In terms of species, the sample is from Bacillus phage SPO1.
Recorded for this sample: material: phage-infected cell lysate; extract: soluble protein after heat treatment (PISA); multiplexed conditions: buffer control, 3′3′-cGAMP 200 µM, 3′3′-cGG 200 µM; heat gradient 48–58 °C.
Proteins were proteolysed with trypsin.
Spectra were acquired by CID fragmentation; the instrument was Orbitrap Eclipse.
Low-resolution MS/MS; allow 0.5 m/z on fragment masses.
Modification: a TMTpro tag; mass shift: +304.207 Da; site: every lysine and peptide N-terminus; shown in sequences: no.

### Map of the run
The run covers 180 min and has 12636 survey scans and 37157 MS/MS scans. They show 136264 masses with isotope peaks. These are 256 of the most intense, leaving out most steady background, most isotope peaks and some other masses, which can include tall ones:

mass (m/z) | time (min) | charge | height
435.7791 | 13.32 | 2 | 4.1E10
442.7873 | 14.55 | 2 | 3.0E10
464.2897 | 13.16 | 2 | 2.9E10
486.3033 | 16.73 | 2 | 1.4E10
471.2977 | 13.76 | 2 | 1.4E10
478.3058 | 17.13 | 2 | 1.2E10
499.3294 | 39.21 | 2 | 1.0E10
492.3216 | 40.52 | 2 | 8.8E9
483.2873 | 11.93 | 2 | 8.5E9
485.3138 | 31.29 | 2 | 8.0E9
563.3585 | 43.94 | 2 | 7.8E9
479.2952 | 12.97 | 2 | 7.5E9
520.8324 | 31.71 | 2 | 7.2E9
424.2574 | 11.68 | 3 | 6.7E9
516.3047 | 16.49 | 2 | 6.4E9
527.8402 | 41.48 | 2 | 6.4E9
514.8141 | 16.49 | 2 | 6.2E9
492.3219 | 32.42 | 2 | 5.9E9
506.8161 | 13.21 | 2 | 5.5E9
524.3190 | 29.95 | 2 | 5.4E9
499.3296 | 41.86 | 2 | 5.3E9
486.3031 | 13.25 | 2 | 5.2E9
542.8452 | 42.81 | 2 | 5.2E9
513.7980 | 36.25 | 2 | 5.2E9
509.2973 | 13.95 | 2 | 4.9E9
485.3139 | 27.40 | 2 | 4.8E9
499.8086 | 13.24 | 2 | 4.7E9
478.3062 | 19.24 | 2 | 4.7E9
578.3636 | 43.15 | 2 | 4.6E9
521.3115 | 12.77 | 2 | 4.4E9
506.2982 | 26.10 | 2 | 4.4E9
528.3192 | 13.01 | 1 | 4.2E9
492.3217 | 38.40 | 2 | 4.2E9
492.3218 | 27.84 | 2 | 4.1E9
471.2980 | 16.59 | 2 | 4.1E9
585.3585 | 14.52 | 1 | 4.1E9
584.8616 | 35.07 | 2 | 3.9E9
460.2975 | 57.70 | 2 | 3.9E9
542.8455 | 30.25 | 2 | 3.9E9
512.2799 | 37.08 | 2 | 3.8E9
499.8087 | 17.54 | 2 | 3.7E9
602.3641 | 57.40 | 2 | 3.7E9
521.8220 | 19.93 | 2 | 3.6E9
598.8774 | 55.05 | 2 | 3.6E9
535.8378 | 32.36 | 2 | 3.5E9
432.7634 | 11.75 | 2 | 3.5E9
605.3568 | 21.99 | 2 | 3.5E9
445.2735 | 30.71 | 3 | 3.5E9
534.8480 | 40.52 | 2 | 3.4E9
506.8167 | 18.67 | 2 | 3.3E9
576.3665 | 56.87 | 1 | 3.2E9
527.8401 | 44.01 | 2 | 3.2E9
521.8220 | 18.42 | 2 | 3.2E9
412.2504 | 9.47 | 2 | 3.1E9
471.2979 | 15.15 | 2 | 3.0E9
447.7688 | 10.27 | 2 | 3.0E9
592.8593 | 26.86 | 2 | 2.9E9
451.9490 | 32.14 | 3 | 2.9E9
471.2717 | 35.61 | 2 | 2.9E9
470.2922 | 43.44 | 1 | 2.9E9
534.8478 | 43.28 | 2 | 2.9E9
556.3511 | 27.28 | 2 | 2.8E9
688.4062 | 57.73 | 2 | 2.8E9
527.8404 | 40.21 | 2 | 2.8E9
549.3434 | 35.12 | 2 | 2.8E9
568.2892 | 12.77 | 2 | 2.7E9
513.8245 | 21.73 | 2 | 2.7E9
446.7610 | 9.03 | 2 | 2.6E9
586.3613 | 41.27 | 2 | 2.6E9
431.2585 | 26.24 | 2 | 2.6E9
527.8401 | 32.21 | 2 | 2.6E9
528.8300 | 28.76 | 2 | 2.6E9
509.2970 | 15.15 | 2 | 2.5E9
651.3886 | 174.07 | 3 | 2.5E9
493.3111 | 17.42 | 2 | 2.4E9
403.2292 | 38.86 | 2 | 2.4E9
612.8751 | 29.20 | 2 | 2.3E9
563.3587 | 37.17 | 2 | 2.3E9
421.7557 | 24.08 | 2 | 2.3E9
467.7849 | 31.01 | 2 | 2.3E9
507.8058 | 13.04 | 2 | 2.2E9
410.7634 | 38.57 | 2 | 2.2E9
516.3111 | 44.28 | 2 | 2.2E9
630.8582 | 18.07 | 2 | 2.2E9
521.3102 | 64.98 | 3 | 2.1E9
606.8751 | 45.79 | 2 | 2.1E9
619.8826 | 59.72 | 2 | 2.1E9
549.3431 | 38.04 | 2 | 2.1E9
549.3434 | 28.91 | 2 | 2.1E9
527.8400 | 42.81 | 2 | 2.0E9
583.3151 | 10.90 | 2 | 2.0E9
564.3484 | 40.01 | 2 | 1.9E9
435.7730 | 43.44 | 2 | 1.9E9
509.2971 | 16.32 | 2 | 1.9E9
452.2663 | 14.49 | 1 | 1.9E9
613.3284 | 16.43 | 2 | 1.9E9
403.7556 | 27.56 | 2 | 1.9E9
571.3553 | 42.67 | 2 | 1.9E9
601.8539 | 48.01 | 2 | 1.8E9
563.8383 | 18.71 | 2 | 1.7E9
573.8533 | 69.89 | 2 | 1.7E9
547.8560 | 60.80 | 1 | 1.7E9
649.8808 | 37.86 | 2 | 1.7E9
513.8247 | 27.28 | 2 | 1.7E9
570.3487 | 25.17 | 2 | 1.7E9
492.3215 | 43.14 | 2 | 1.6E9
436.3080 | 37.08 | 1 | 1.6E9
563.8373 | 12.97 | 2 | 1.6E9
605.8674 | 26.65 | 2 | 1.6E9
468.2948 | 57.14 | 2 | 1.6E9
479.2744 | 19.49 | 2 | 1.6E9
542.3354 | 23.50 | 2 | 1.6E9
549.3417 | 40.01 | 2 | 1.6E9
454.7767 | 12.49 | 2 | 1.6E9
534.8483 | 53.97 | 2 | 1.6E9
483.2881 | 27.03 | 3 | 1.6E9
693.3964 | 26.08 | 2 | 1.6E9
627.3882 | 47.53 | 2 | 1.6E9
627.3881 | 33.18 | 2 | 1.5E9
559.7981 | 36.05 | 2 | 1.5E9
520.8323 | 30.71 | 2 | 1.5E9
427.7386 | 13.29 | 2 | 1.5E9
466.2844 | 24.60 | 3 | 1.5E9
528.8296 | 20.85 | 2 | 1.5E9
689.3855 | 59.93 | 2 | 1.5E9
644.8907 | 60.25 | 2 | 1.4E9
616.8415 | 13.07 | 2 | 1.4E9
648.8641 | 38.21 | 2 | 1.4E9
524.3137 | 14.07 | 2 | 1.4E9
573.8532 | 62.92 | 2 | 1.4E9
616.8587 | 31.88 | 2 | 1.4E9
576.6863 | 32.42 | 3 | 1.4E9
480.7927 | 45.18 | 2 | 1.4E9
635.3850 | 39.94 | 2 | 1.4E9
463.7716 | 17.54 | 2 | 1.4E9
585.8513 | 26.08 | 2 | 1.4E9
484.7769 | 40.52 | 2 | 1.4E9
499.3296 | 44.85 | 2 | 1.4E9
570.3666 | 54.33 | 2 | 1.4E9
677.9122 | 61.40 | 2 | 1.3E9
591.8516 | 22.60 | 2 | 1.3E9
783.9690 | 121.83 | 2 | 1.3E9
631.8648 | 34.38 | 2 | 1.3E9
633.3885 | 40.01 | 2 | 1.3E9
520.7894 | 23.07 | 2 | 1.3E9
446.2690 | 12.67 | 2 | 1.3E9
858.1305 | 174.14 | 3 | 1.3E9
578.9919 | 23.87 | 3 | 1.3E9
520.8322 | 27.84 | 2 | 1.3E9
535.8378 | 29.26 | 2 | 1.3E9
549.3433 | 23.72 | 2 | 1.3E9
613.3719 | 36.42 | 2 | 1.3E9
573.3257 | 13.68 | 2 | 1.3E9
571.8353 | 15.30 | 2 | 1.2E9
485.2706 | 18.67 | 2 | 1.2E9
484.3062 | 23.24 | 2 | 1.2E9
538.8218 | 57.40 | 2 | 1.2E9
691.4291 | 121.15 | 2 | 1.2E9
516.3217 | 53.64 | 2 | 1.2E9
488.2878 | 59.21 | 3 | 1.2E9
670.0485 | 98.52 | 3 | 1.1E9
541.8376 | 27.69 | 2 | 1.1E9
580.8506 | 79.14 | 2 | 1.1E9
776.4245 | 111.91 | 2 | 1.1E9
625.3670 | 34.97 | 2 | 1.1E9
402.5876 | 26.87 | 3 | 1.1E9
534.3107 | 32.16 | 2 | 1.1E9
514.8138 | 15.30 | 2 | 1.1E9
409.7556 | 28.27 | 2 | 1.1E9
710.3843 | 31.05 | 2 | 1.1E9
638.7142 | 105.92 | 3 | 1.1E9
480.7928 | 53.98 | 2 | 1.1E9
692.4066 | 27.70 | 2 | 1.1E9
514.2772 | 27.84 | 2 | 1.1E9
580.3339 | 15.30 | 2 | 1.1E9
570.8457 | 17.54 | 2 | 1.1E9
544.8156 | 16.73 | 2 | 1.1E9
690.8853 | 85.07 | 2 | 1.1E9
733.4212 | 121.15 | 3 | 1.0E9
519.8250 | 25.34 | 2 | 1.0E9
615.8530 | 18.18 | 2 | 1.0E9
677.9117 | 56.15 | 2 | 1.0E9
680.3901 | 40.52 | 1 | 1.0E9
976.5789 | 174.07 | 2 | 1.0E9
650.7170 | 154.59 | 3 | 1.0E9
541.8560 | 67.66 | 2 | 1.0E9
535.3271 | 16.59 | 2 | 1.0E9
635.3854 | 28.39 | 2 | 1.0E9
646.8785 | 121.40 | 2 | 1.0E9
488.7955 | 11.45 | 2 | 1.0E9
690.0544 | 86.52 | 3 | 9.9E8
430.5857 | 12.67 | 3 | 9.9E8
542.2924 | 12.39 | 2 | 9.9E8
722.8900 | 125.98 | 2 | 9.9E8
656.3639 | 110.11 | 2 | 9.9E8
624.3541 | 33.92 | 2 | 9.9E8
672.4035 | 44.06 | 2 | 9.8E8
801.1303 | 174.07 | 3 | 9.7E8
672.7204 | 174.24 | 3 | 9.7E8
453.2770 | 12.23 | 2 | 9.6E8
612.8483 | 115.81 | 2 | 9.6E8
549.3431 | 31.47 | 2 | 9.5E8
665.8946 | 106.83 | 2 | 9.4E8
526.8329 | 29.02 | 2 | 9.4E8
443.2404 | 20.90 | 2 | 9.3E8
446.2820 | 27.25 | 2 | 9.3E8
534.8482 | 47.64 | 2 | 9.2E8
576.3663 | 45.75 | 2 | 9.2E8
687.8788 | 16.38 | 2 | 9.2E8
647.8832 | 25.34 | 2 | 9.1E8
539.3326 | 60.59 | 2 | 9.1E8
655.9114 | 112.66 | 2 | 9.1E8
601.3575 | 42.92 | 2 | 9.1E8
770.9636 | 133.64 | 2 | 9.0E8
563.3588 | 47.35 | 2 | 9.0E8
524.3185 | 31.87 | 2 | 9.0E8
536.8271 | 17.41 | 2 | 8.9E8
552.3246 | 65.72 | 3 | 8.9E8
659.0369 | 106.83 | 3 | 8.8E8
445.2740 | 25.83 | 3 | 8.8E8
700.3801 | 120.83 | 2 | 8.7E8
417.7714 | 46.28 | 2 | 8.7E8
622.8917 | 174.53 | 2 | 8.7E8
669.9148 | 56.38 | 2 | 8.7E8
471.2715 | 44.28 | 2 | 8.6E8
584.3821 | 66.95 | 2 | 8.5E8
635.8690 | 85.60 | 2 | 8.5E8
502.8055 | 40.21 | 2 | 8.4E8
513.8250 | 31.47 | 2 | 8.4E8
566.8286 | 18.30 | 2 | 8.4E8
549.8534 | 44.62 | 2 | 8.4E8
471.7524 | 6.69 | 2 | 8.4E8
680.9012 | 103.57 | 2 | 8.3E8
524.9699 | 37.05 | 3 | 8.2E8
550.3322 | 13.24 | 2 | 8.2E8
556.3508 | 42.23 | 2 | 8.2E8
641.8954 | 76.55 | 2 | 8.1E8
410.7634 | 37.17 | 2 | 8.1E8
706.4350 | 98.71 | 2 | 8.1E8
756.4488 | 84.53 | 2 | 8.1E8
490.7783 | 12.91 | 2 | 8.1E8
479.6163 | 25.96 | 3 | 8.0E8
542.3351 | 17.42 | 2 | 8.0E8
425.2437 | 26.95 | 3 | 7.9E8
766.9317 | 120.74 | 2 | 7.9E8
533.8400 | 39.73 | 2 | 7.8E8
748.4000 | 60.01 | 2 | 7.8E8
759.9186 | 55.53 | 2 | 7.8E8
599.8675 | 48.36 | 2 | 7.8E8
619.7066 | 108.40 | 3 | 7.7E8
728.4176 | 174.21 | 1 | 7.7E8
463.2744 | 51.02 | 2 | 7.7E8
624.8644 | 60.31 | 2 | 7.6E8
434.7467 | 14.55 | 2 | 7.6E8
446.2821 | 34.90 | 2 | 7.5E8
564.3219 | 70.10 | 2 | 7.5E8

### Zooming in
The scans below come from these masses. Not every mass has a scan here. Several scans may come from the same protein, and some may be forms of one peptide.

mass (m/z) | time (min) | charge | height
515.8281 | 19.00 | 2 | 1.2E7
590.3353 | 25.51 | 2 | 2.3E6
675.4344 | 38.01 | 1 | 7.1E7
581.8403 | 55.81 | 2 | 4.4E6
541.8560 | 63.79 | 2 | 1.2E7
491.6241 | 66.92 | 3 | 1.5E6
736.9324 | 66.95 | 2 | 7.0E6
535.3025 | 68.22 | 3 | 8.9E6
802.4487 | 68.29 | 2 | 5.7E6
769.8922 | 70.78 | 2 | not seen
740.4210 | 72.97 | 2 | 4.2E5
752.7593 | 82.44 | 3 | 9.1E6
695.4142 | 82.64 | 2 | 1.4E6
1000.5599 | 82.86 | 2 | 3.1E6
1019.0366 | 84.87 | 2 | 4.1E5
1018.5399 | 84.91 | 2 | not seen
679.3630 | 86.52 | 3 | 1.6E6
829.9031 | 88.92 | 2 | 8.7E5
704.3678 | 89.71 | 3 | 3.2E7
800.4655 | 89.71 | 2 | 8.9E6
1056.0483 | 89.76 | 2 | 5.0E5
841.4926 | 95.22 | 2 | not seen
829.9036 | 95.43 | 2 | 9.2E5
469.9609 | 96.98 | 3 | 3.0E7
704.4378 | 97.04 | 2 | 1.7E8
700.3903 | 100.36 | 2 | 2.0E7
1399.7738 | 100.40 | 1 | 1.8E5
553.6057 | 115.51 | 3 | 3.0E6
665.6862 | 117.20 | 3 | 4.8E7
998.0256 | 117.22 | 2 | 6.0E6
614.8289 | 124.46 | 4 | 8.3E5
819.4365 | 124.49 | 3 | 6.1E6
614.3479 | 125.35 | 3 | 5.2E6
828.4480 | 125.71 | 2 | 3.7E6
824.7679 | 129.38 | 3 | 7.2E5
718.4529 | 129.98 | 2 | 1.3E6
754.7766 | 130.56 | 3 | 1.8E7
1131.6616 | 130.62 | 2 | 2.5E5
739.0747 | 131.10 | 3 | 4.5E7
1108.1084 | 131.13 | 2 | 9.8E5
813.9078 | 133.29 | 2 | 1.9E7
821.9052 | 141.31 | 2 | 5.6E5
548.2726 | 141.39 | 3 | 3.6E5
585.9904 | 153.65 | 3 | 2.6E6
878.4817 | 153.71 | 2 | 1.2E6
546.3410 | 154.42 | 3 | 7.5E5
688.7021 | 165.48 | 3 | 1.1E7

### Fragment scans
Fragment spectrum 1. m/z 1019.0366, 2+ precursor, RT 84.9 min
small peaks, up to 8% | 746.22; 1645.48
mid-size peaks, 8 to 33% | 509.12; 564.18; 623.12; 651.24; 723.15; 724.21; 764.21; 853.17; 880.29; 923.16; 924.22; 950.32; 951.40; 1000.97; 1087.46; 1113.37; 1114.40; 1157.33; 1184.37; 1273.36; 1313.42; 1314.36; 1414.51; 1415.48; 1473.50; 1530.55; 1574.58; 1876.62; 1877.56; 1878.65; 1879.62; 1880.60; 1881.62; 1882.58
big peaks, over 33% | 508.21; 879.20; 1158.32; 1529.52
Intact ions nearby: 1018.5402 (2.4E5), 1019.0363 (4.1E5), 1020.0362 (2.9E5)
Annotated peaks: {"508.21": "y2", "623.12": "y3", "724.21": "y4", "853.17": "y5", "924.22": "y6", "1087.46": "y7", "1158.32": "y8", "1273.36": "y9", "1473.50": "y11", "1574.58": "y12", "1645.48": "y13", "564.18": "b3", "651.24": "b4", "764.21": "b5", "879.20": "b6", "950.32": "b7", "1113.37": "b8", "1184.37": "b9", "1313.42": "b10", "1414.51": "b11", "1529.52": "b12", "746.22": "b5-H2O", "509.12": "y2 isotope", "880.29": "b6 isotope", "951.40": "b7 isotope", "1114.40": "b8 isotope", "1314.36": "b10 isotope", "1415.48": "b11 isotope", "1530.55": "b12 isotope"}
Peptide: SATSIDAYAETN(+0.98)GK
Conf.: 99%

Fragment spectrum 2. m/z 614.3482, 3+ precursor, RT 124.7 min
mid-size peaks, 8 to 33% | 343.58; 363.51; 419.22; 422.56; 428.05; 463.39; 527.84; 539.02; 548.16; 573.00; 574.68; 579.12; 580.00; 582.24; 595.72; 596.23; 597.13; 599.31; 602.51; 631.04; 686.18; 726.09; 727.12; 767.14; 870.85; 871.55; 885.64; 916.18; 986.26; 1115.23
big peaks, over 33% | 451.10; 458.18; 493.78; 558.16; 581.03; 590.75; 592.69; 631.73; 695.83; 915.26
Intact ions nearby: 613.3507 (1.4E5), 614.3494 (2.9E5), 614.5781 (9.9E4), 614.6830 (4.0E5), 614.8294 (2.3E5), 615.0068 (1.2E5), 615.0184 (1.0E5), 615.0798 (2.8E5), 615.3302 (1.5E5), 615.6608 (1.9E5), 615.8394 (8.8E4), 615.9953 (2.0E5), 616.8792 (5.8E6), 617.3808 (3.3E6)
Annotated peaks: {"451.10": "y1", "579.12": "y2", "726.09": "y3", "363.51": "y3++", "428.05": "y4++", "463.39": "y5++", "422.56": "b5++", "915.26": "b6", "458.18": "b6++", "986.26": "b7", "493.78": "b7++", "1115.23": "b8", "558.16": "b8++", "631.73": "b9++", "695.83": "b10++", "727.12": "y3 isotope", "916.18": "b6 isotope"}
Peptide: PLSELAAEM(+15.99)QK
Conf.: 99%

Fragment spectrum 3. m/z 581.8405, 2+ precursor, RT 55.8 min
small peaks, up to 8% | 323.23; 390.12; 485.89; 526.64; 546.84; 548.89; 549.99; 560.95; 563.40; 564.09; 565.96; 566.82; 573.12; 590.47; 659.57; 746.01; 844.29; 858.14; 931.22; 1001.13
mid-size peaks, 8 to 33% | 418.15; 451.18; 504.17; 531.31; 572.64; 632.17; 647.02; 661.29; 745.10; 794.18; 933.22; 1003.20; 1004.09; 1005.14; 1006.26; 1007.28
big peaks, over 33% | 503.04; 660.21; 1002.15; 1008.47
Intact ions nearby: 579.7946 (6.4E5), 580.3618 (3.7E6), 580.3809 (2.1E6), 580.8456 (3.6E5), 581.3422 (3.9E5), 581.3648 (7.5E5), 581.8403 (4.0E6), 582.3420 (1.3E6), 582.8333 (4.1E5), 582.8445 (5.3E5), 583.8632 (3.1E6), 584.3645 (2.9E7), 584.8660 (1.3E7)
Annotated peaks: {"503.04": "y5", "632.17": "y6", "745.10": "y7", "418.15": "b1", "531.31": "b2", "660.21": "b3", "844.29": "b5", "931.22": "b6", "390.12": "a1", "572.64": "parent-H2O++", "504.17": "y5 isotope", "661.29": "b3 isotope", "746.01": "y7 isotope"}
Peptide: LIEPSSGR
Conf.: 99%

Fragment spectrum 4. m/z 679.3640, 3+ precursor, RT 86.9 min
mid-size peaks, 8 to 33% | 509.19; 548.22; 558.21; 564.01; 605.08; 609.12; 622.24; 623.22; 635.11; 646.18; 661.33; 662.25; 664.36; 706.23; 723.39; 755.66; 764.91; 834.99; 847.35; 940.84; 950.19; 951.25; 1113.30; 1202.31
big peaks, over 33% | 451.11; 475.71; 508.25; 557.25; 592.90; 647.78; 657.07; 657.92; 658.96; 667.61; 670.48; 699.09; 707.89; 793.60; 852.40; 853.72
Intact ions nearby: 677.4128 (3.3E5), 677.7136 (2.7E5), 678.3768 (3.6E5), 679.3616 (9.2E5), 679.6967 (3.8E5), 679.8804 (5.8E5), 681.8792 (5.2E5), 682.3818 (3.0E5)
Annotated peaks: {"451.11": "y1", "508.25": "y2", "622.24": "y3", "723.39": "y4", "852.40": "y5", "475.71": "b7++", "1113.30": "b8", "557.25": "b8++", "592.90": "b9++", "657.07": "b10++", "707.89": "b11++", "764.91": "b12++", "793.60": "b13++", "706.23": "y4-NH3", "548.22": "b8-H2O++", "509.19": "y2 isotope"}
Peptide: SATSIDAYAETNGK
Conf.: 99%

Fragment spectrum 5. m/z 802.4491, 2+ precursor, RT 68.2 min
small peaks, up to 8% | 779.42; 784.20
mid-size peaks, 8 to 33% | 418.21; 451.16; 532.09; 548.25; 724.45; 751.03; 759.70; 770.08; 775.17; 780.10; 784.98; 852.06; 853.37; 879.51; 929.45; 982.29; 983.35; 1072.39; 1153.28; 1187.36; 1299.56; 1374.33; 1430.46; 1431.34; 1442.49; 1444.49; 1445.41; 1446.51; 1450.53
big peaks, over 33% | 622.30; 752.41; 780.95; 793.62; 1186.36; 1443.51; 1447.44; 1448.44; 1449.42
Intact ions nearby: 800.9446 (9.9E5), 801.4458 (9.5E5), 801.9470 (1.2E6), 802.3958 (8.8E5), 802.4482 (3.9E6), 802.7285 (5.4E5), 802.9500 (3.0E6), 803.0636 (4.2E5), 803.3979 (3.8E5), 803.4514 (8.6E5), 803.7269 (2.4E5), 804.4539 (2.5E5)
Annotated peaks: {"451.16": "y1", "622.30": "y3", "751.03": "y4", "1072.39": "y7", "1186.36": "y8", "418.21": "b1", "532.09": "b2", "752.41": "b4", "853.37": "b5", "982.29": "b6", "1153.28": "b8", "548.25": "y2-NH3", "793.62": "parent-H2O++", "983.35": "b6 isotope", "1187.36": "y8 isotope"}
Peptide: LNGYTEGNK
Conf.: 99%

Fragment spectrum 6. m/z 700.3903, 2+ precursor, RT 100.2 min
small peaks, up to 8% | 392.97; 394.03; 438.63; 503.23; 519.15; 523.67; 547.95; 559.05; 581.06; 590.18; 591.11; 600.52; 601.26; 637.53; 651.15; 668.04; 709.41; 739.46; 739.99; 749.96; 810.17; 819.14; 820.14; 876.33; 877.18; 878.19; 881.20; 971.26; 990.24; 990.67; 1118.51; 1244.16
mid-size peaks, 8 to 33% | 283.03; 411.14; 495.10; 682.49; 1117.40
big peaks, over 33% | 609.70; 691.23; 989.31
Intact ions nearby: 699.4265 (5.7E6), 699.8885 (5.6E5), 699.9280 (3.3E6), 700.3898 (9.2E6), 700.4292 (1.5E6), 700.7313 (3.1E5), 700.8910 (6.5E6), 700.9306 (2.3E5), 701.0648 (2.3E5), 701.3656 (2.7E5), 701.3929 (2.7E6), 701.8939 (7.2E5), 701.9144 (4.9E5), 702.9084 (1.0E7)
Annotated peaks: {"283.03": "y2", "411.14": "y3", "581.06": "y5", "810.17": "y7", "519.15": "b2", "590.18": "b3", "819.14": "b5", "876.33": "b6", "989.31": "b7", "1117.40": "b8", "392.97": "y3-H2O", "591.11": "b3 isotope", "820.14": "b5 isotope", "990.24": "b7 isotope", "1118.51": "b8 isotope"}
Peptide: TLATQGIQTY
Conf.: 99%

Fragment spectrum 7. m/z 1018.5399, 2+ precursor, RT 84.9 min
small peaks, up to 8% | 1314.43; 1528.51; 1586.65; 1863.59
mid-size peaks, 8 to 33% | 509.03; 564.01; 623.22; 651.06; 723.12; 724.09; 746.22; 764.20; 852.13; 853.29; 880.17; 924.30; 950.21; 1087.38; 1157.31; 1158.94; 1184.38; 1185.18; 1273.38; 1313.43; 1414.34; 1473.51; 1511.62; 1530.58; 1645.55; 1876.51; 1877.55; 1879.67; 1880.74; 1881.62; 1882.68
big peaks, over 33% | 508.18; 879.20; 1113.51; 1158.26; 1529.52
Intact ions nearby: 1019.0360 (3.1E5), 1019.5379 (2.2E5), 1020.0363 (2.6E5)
Same neutral mass as scan 4, at another charge, but 2 min earlier. The peaks in common include scan 4's b8, y2, y4 and y5.
Annotated peaks: {"508.18": "y2", "723.12": "y4", "852.13": "y5", "1157.31": "y8", "564.01": "b3", "651.06": "b4", "764.20": "b5", "879.20": "b6", "950.21": "b7", "1113.51": "b8", "1184.38": "b9", "1313.43": "b10", "1414.34": "b11", "1528.51": "b12", "746.22": "b5-H2O", "1511.62": "b12-NH3", "623.22": "a4", "509.03": "y2 isotope", "880.17": "b6 isotope", "1314.43": "b10 isotope"}
Peptide: SATSIDAYAETNGK
Conf.: 99%

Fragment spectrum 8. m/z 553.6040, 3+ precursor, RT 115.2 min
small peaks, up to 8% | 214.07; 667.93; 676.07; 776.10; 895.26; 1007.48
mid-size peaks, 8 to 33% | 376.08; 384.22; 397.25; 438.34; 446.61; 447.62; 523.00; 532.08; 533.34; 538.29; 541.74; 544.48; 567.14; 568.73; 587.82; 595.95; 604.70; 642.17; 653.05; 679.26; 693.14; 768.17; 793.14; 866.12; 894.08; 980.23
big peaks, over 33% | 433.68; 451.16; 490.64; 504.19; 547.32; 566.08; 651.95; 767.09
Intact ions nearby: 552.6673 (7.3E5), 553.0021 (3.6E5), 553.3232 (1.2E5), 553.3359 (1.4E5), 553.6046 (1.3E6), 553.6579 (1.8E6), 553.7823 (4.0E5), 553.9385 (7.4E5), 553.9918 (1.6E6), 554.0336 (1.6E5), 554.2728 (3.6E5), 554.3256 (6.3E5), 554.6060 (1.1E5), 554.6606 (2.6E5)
Annotated peaks: {"376.08": "y3", "523.00": "y4", "651.95": "y5", "676.07": "b3", "894.08": "b4", "447.62": "b4++", "1007.48": "b5", "504.19": "b5++", "568.73": "b6++", "642.17": "b7++", "653.05": "y5 isotope", "895.26": "b4 isotope"}
Peptide: LEEW(+31.99)IEM(+15.99)SNR
Conf.: 40%

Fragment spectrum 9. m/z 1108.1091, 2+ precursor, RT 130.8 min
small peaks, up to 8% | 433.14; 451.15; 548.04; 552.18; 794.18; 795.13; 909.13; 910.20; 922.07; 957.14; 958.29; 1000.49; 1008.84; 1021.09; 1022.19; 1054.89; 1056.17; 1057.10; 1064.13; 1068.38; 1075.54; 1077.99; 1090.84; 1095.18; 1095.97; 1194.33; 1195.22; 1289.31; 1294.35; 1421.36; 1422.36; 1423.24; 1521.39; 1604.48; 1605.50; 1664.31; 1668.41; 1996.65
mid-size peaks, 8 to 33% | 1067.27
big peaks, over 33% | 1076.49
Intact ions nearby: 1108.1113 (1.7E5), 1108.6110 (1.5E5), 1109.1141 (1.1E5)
Annotated peaks: {"451.15": "y1", "552.18": "y2", "909.13": "y5", "1194.33": "y8", "548.04": "b2", "922.07": "b5", "1021.09": "b6", "1289.31": "b9-NH3"}
Peptide: QDM(+15.99)VQVVSVDELTK
Conf.: 99%

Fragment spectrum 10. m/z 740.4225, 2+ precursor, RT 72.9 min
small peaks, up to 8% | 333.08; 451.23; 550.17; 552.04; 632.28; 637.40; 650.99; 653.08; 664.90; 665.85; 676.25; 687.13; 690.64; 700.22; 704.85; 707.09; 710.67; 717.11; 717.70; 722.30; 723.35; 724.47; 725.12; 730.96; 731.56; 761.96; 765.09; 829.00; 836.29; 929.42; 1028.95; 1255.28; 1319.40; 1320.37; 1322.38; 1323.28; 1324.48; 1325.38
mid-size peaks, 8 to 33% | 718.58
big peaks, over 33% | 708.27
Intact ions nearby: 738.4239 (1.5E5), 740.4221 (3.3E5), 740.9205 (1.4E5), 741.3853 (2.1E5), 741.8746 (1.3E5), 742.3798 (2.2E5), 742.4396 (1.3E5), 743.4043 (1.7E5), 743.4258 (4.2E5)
Annotated peaks: {"451.23": "y1"}
Peptide: M(+15.99)VYDTVK
Conf.: 70%

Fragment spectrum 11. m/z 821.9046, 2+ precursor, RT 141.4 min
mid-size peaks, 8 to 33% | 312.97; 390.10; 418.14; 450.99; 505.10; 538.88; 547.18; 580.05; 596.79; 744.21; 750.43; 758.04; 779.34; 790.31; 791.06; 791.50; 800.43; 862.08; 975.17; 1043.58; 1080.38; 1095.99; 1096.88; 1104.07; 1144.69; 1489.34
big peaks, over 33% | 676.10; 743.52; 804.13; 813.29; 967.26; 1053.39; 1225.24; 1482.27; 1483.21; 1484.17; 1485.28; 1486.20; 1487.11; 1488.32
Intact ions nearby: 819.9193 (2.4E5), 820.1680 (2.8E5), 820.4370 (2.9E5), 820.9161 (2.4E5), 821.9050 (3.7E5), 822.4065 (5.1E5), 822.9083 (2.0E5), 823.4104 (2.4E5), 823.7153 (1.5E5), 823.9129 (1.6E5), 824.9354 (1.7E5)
Annotated peaks: {"538.88": "y4", "967.26": "y7", "1095.99": "y8", "1225.24": "y9", "418.14": "b1", "547.18": "b2", "676.10": "b3", "862.08": "b4", "975.17": "b5", "390.10": "a1"}
Peptide: LEEWIEM(+31.99)SNR
Conf.: 85%

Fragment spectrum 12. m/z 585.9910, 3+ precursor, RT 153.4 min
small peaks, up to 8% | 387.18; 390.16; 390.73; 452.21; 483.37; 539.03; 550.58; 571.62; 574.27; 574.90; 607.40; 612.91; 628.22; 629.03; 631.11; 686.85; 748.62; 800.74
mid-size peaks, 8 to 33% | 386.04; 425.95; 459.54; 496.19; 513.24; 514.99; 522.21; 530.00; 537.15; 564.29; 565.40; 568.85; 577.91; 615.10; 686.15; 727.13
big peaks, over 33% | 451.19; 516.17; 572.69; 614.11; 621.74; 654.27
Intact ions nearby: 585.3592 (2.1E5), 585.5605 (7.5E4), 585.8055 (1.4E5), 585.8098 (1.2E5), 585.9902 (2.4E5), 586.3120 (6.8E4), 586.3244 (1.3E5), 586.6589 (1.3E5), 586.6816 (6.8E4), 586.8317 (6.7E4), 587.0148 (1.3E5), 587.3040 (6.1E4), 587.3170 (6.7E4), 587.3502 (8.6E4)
Annotated peaks: {"386.04": "y3", "628.22": "y5", "539.03": "y9++", "425.95": "b5++", "483.37": "b6++", "621.74": "b8++", "686.15": "b9++", "530.00": "y9-H2O++"}
Peptide: VIYVADYIEPNR
Conf.: 90%

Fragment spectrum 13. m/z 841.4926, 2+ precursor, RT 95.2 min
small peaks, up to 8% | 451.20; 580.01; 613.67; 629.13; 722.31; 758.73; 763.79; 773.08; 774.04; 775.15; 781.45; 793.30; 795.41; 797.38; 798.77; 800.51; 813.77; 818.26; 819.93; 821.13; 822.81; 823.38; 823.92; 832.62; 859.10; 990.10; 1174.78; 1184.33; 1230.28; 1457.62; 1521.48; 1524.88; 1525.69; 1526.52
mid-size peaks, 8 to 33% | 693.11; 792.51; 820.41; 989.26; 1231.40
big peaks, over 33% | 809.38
Annotated peaks: {"451.20": "y1", "989.26": "y6", "580.01": "b3", "693.11": "b4", "1231.40": "b9", "990.10": "y6 isotope"}
Peptide: M(+15.99)AGIPVNEVK
Conf.: 98%

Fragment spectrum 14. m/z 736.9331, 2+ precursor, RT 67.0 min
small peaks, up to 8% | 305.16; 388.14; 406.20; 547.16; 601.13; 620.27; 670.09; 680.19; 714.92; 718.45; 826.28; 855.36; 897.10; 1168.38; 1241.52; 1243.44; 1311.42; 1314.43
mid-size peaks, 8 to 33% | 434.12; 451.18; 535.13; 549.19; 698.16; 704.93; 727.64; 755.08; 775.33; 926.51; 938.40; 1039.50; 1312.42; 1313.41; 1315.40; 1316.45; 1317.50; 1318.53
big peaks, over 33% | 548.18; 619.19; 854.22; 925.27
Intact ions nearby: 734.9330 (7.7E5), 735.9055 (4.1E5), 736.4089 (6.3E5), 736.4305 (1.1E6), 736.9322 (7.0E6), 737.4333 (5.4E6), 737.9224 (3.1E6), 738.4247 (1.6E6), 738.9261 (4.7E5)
Annotated peaks: {"451.18": "y1", "548.18": "y2", "619.19": "y3", "718.45": "y4", "775.33": "y5", "388.14": "y5++", "938.40": "y6", "1039.50": "y7", "434.12": "b1", "535.13": "b2", "698.16": "b3", "755.08": "b4", "854.22": "b5", "925.27": "b6", "601.13": "y3-H2O", "680.19": "b3-H2O", "406.20": "a1", "670.09": "a3", "826.28": "a5", "727.64": "parent-H2O++", "549.19": "y2 isotope", "620.27": "y3 isotope", "855.36": "b5 isotope"}
Peptide: ETYGVAPK
Conf.: 99%

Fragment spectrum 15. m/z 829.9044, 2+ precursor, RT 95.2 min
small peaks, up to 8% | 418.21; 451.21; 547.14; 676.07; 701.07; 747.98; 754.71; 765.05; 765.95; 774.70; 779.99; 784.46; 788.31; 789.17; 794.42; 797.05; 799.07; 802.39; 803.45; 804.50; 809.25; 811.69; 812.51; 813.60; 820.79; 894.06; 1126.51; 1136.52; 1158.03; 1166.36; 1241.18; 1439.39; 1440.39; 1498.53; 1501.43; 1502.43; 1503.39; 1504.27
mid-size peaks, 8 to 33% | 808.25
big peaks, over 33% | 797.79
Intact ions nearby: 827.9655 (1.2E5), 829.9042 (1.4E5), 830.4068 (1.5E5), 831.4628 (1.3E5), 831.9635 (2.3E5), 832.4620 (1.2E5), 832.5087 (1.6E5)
Annotated peaks: {"765.05": "y6", "547.14": "b2", "676.07": "b3", "894.06": "b4", "820.79": "parent-H2O++"}
Peptide: LEEW(+31.99)IEM(+15.99)SNR
Conf.: 30%

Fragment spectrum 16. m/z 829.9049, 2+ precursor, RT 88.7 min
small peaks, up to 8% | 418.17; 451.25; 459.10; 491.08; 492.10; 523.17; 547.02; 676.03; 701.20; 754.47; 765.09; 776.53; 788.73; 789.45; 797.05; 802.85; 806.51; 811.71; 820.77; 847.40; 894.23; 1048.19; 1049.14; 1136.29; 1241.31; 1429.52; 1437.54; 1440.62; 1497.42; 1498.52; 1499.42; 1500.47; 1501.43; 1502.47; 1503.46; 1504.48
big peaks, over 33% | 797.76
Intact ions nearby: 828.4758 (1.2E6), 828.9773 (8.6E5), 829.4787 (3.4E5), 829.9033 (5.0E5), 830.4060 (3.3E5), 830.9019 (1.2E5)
Annotated peaks: {"765.09": "y6", "1241.31": "y9", "894.23": "b4", "1136.29": "b6", "820.77": "parent-H2O++"}
Peptide: LEEW(+31.99)IEM(+15.99)SNR
Conf.: 35%

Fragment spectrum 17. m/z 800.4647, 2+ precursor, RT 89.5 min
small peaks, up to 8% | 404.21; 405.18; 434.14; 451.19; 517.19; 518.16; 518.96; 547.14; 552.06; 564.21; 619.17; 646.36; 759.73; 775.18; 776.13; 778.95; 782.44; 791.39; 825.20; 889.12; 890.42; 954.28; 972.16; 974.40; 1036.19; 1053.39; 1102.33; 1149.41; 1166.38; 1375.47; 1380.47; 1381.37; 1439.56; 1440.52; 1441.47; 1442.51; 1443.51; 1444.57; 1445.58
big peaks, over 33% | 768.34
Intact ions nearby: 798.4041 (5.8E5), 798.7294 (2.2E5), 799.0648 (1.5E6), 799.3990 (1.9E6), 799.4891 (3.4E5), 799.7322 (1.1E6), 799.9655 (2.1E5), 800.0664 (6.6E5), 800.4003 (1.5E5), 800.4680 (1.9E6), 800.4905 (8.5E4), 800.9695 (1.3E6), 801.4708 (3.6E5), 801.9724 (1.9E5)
Annotated peaks: {"451.19": "y1", "646.36": "b3", "775.18": "b4", "791.39": "parent-H2O++", "776.13": "b4 isotope"}
Peptide: EIVENM(+15.99)IK
Conf.: 99%

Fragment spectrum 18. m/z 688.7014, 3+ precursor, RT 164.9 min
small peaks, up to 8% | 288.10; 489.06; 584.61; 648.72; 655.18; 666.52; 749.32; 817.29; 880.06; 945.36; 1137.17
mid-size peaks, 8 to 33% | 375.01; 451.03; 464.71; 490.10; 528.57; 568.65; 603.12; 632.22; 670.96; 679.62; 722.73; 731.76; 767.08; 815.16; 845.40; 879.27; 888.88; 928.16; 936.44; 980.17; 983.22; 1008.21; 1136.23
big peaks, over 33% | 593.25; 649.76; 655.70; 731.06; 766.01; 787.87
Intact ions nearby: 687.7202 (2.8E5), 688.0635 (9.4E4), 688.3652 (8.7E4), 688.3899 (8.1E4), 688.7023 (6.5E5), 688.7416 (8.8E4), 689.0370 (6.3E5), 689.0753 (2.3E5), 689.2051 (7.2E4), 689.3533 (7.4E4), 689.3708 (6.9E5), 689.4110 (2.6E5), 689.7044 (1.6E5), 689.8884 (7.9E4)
Annotated peaks: none
Peptide: no confident match

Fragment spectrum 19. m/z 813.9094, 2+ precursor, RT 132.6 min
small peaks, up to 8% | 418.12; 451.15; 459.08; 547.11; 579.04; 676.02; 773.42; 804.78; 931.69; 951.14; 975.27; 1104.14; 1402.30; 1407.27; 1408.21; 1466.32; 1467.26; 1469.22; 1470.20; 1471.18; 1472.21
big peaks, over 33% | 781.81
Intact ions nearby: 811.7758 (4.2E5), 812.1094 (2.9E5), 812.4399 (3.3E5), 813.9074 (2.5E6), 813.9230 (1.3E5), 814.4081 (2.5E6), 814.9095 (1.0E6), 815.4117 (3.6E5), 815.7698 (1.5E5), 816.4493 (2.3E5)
Annotated peaks: {"975.27": "b5", "1104.14": "b6", "804.78": "parent-H2O++"}
Peptide: LEEWIEM(+15.99)SNR
Conf.: 90%

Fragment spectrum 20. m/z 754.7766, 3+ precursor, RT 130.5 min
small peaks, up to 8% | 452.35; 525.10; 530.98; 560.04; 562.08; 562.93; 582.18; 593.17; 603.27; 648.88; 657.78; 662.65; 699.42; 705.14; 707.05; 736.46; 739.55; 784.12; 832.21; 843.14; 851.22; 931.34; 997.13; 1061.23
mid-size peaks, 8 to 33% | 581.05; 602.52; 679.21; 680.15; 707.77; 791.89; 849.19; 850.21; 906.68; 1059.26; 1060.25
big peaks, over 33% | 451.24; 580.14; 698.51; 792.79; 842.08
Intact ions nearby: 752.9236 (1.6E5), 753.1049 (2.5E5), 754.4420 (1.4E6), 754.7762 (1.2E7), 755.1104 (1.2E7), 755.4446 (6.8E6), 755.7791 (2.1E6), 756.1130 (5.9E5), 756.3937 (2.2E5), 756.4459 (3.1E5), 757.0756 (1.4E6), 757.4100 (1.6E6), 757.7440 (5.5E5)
Annotated peaks: {"451.24": "y1", "580.14": "y2", "679.21": "y3", "849.19": "y5", "525.10": "y7++", "602.52": "y9++", "560.04": "b3", "1059.26": "b8", "707.77": "b12++", "792.79": "b14++", "842.08": "b15++", "906.68": "b16++", "562.08": "y2-H2O", "698.51": "b12-H2O++", "452.35": "y1 isotope", "581.05": "y2 isotope", "680.15": "y3 isotope", "850.21": "y5 isotope"}
Peptide: IAAPTTAEPGTVVAVEK
Conf.: 99%

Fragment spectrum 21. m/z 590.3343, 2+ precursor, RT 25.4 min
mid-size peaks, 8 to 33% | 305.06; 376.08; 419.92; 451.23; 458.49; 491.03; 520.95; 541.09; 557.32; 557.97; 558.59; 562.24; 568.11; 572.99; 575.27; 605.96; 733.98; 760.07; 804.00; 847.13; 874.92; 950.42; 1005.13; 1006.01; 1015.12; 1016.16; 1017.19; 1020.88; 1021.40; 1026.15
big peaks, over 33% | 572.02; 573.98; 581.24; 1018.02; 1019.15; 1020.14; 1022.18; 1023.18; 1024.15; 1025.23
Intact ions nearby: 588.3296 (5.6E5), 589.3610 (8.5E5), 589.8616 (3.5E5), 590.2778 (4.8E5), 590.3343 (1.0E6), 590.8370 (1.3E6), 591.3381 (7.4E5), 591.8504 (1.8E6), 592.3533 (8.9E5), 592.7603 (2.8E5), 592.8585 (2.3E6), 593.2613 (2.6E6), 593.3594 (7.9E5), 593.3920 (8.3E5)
Annotated peaks: {"573.98": "y5", "804.00": "y7", "376.08": "b1", "605.96": "b3", "733.98": "b4", "847.13": "b5", "1005.13": "b7", "581.24": "parent-H2O++", "1006.01": "b7 isotope"}
Peptide: ATEQLSAR
Conf.: 95%

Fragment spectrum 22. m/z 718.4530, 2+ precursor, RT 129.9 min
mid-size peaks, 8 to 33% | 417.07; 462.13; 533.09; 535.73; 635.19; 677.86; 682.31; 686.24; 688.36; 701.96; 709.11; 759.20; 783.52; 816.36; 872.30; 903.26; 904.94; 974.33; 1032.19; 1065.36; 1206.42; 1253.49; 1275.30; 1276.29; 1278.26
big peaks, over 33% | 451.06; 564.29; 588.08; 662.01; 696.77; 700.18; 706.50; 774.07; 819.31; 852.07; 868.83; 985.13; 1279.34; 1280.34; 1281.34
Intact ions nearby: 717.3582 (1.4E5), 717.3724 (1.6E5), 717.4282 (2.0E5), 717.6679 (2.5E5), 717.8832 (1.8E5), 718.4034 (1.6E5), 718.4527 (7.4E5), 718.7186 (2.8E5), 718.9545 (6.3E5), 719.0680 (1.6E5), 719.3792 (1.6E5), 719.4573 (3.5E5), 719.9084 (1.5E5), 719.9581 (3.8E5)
Annotated peaks: {"451.06": "y1", "564.29": "y2", "774.07": "y4", "662.01": "b3", "759.20": "b4", "872.30": "b5", "985.13": "b6", "709.11": "parent-H2O++"}
Peptide: EEVPILK
Conf.: 30%

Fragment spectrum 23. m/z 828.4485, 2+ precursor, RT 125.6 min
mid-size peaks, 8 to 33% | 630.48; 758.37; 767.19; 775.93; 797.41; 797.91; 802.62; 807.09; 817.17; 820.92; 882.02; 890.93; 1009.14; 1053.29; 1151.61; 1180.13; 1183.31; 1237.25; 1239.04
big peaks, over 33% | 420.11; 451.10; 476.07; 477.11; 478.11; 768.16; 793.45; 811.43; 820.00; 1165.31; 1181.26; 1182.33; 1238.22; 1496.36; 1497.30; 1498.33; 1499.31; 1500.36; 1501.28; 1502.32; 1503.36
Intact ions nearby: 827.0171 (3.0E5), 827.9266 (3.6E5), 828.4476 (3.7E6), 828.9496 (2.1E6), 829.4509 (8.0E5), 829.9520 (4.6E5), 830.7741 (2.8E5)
Annotated peaks: {"476.07": "y4", "420.11": "b1", "767.19": "b4", "758.37": "y7-H2O"}
Peptide: DSFLLQGDTSLR
Conf.: 35%

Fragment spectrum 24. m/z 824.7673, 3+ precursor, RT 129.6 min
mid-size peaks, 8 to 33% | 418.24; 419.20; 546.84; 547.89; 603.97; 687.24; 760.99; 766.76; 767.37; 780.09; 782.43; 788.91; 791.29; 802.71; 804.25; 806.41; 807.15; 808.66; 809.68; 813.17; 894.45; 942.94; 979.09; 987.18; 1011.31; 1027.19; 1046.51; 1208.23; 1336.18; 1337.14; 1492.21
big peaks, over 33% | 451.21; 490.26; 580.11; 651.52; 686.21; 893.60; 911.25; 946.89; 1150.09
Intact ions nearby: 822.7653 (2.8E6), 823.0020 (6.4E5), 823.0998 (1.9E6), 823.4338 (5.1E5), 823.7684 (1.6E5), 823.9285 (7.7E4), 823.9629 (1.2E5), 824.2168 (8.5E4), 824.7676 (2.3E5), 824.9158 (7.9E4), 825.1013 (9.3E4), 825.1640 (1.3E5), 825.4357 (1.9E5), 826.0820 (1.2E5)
Annotated peaks: {"451.21": "y1", "580.11": "y2", "893.60": "y12++", "979.09": "y14++", "419.20": "b1", "686.21": "b4", "911.25": "b13++", "946.89": "b14++", "1011.31": "b15++", "651.52": "y3 or b9++", "687.24": "b4 isotope"}
Peptide: NPGIPYENIM(+31.99)VQEAEK
Conf.: 80%

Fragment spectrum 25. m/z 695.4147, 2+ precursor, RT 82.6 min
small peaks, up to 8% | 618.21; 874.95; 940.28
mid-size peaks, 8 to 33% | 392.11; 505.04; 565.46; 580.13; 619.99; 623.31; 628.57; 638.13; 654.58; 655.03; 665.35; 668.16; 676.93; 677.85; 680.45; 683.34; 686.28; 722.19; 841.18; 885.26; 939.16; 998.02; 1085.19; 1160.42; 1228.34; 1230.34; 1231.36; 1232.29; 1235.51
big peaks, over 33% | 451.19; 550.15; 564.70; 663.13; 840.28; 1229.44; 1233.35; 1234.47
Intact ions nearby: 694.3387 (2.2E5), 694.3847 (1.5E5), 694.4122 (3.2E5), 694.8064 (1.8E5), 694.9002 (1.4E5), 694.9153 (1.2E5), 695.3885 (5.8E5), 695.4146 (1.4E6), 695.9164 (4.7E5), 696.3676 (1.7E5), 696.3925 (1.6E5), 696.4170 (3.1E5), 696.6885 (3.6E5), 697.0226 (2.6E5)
Annotated peaks: {"451.19": "y1", "550.15": "y2", "665.35": "y3", "722.19": "y4", "885.26": "y5", "392.11": "b1", "505.04": "b2", "668.16": "b3", "840.28": "b5", "939.16": "b6", "686.28": "parent-H2O++", "841.18": "b5 isotope", "940.28": "b6 isotope"}
Peptide: SIYGDVK
Conf.: 98%

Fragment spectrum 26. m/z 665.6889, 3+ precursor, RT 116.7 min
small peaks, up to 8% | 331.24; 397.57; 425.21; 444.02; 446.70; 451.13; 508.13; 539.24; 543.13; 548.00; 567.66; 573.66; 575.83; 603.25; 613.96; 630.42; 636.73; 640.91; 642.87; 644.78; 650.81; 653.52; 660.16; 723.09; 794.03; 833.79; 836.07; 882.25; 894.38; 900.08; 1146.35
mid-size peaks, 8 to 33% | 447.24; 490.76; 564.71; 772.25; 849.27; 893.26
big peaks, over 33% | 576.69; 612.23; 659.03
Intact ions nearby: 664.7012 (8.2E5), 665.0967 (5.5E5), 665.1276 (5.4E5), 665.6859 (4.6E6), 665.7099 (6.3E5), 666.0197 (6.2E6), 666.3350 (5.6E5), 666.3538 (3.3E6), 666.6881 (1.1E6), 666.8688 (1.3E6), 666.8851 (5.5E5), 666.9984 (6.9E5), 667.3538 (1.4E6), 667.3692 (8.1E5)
Annotated peaks: {"659.03": "y6", "772.25": "y7", "900.08": "y9", "508.13": "y10++", "636.73": "y13++", "723.09": "b4", "794.03": "b5", "893.26": "b6", "447.24": "b6++", "490.76": "b7++", "576.69": "b9++", "612.23": "b10++", "539.24": "b8-H2O++", "567.66": "b9-H2O++", "603.25": "b10-H2O++", "660.16": "y6 isotope", "894.38": "b6 isotope"}
Peptide: TVAFAVSDGALPSNEGR
Conf.: 99%

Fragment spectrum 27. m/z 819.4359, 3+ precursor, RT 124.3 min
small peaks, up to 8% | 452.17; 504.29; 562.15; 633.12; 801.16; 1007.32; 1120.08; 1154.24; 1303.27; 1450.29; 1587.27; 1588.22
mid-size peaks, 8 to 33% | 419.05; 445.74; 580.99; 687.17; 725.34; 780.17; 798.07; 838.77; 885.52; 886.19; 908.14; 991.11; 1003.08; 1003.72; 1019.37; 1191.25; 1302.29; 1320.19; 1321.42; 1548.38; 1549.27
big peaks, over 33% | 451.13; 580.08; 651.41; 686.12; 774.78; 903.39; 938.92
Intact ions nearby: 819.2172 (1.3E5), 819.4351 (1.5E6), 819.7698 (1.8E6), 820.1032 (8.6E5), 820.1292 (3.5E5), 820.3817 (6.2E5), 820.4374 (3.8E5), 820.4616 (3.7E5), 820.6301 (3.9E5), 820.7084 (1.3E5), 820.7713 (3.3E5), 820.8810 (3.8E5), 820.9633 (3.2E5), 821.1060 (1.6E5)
Annotated peaks: {"451.13": "y1", "580.08": "y2", "780.17": "y4", "908.14": "y5", "1007.32": "y6", "504.29": "y6++", "1154.24": "y7", "886.19": "y12++", "1019.37": "y15++", "419.05": "b1", "686.12": "b4", "1302.29": "b9", "725.34": "b10++", "1548.38": "b11", "774.78": "b11++", "838.77": "b12++", "903.39": "b13++", "938.92": "b14++", "1003.72": "b15++", "562.15": "y2-H2O", "633.12": "y3-H2O", "651.41": "b9++ or y3", "452.17": "y1 isotope", "580.99": "y2 isotope", "687.17": "b4 isotope", "1303.27": "b9 isotope", "1549.27": "b11 isotope"}
Peptide: NPGIPYENIM(+15.99)VQEAEK
Conf.: 99%

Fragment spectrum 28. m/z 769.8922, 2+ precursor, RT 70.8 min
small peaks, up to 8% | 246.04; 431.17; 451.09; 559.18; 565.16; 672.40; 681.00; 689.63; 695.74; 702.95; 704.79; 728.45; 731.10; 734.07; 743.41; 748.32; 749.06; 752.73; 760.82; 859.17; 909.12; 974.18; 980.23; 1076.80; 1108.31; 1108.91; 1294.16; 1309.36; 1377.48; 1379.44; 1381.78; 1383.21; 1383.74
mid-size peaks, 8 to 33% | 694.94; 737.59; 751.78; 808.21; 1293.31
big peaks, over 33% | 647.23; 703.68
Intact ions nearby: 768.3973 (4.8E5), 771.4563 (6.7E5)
Annotated peaks: {"246.04": "y2", "431.17": "y4", "559.18": "y5", "731.10": "y7", "859.17": "y9", "974.18": "y10", "565.16": "b2", "808.21": "b5", "909.12": "b6", "980.23": "b7", "1108.31": "b8", "1293.31": "b10", "760.82": "parent-H2O++", "1294.16": "b10 isotope"}
Peptide: M(+15.99)IDGATAQNALN
Conf.: 99%

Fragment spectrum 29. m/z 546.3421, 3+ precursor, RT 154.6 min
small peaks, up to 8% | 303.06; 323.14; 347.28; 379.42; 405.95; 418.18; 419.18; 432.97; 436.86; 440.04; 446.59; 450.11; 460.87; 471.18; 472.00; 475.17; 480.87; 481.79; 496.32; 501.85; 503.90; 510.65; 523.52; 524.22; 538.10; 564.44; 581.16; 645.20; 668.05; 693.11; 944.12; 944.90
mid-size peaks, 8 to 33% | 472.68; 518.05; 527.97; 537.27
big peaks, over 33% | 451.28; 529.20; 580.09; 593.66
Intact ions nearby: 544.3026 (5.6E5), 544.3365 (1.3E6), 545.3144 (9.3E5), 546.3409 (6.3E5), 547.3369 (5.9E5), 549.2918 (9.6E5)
Annotated peaks: {"451.28": "y1", "580.09": "y2", "693.11": "y3", "440.04": "y5++", "645.20": "b3", "472.68": "b6++", "529.20": "b7++", "593.66": "b8++", "537.27": "y7-H2O++", "527.97": "b2-H2O", "518.05": "a2", "581.16": "y2 isotope"}
Peptide: QLVLDAIEK
Conf.: 99%

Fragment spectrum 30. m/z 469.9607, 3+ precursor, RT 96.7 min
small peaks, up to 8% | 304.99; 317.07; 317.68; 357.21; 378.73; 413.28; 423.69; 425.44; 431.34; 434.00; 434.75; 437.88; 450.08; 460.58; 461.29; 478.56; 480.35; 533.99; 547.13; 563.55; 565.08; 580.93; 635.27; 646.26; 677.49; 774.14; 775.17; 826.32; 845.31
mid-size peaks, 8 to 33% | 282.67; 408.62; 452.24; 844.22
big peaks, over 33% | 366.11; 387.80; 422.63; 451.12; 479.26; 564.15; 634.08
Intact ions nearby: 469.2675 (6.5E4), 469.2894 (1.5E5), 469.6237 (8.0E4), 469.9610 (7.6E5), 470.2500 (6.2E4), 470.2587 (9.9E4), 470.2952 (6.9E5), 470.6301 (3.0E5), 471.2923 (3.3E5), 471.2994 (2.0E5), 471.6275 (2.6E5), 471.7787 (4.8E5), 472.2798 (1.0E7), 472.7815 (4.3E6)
Annotated peaks: {"451.12": "y1", "564.15": "y2", "282.67": "y2++", "387.80": "y4++", "434.00": "b1", "634.08": "b3", "366.11": "b4++", "844.22": "b5", "422.63": "b5++", "479.26": "b6++", "565.08": "y2 isotope", "635.27": "b3 isotope", "845.31": "b5 isotope"}
Peptide: EAEPLLK
Conf.: 99%

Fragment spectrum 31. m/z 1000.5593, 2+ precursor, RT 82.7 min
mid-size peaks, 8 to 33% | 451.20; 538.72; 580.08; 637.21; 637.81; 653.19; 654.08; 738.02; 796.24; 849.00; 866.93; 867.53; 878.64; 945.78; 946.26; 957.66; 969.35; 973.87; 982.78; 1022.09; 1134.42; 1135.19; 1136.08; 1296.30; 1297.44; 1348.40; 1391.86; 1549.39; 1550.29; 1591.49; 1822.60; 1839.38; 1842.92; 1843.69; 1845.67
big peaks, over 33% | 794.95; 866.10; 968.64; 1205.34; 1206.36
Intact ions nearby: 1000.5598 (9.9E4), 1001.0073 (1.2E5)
Annotated peaks: {"451.20": "y1", "580.08": "y2", "637.21": "y3", "738.02": "y4", "866.10": "y6", "1296.30": "y10", "1134.42": "b8", "1205.34": "b9", "1549.39": "b13", "866.93": "y6 isotope", "1297.44": "y10 isotope", "1550.29": "b13 isotope"}
Peptide: ASIQSTEIAGTGEK
Conf.: 99%

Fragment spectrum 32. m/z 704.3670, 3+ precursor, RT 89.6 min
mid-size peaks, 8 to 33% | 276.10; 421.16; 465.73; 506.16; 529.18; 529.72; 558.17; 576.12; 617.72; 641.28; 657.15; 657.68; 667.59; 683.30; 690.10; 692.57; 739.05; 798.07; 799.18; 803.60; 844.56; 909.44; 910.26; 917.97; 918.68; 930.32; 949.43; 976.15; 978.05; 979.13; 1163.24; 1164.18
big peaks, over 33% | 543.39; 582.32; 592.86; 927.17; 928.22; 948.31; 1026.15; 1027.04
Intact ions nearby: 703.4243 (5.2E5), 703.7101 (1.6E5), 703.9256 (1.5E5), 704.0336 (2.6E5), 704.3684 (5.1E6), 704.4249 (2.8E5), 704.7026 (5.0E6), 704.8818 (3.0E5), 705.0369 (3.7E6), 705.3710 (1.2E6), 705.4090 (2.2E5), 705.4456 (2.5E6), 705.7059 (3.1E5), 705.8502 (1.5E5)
Annotated peaks: {"276.10": "y2", "506.16": "y4", "798.07": "y6", "927.17": "y7", "1026.15": "y8", "1163.24": "y9", "582.32": "y9++", "617.72": "y10++", "576.12": "b3", "948.31": "b7", "543.39": "b8++", "592.86": "b9++", "657.15": "b10++", "739.05": "b11++", "803.60": "b12++", "918.68": "b14++", "558.17": "b3-H2O", "930.32": "b7-H2O", "909.44": "b14-H2O++", "799.18": "y6 isotope", "928.22": "y7 isotope", "949.43": "b7 isotope", "1164.18": "y9 isotope"}
Peptide: GITISTAHVEYETETR
Conf.: 99%

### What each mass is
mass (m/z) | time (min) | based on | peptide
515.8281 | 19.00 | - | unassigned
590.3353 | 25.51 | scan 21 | ATEQLSAR
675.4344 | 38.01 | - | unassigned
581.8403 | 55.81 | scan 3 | LIEPSSGR
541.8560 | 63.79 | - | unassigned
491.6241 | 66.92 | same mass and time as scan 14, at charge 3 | ETYGVAPK
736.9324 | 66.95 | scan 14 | ETYGVAPK
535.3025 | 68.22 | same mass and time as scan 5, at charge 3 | LNGYTEGNK
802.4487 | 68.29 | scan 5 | LNGYTEGNK
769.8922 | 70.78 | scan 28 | M(+15.99)IDGATAQNALN
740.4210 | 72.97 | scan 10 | M(+15.99)VYDTVK (uncertain)
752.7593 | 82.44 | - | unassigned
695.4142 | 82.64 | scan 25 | SIYGDVK
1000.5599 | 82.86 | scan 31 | ASIQSTEIAGTGEK
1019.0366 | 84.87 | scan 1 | SATSIDAYAETN(+0.98)GK
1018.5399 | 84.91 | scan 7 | SATSIDAYAETNGK
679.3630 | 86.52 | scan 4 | SATSIDAYAETNGK
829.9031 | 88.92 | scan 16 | LEEW(+31.99)IEM(+15.99)SNR (only a guess)
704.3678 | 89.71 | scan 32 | GITISTAHVEYETETR
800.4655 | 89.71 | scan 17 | EIVENM(+15.99)IK
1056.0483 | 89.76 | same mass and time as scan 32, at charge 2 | GITISTAHVEYETETR
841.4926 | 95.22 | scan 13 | M(+15.99)AGIPVNEVK
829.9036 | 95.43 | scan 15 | LEEW(+31.99)IEM(+15.99)SNR (only a guess)
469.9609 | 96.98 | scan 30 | EAEPLLK
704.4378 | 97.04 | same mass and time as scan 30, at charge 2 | EAEPLLK
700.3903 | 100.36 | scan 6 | TLATQGIQTY
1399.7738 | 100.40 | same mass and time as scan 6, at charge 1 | TLATQGIQTY
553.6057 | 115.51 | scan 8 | LEEW(+31.99)IEM(+15.99)SNR (only a guess)
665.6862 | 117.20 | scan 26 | TVAFAVSDGALPSNEGR
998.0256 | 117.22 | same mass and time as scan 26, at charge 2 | TVAFAVSDGALPSNEGR
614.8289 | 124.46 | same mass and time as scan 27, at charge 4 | NPGIPYENIM(+15.99)VQEAEK
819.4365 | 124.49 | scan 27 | NPGIPYENIM(+15.99)VQEAEK
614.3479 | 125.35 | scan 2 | PLSELAAEM(+15.99)QK
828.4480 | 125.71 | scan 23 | DSFLLQGDTSLR (only a guess)
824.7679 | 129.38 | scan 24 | NPGIPYENIM(+31.99)VQEAEK (uncertain)
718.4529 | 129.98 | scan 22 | EEVPILK (only a guess)
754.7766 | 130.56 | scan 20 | IAAPTTAEPGTVVAVEK
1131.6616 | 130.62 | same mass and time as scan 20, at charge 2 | IAAPTTAEPGTVVAVEK
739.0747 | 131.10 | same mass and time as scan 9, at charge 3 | QDM(+15.99)VQVVSVDELTK
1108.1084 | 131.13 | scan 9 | QDM(+15.99)VQVVSVDELTK
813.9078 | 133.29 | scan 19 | LEEWIEM(+15.99)SNR
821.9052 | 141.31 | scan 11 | LEEWIEM(+31.99)SNR
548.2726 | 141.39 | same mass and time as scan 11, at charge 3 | LEEWIEM(+31.99)SNR
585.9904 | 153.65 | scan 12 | VIYVADYIEPNR
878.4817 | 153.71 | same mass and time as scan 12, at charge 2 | VIYVADYIEPNR
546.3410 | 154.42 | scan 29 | QLVLDAIEK
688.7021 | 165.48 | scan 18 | unassigned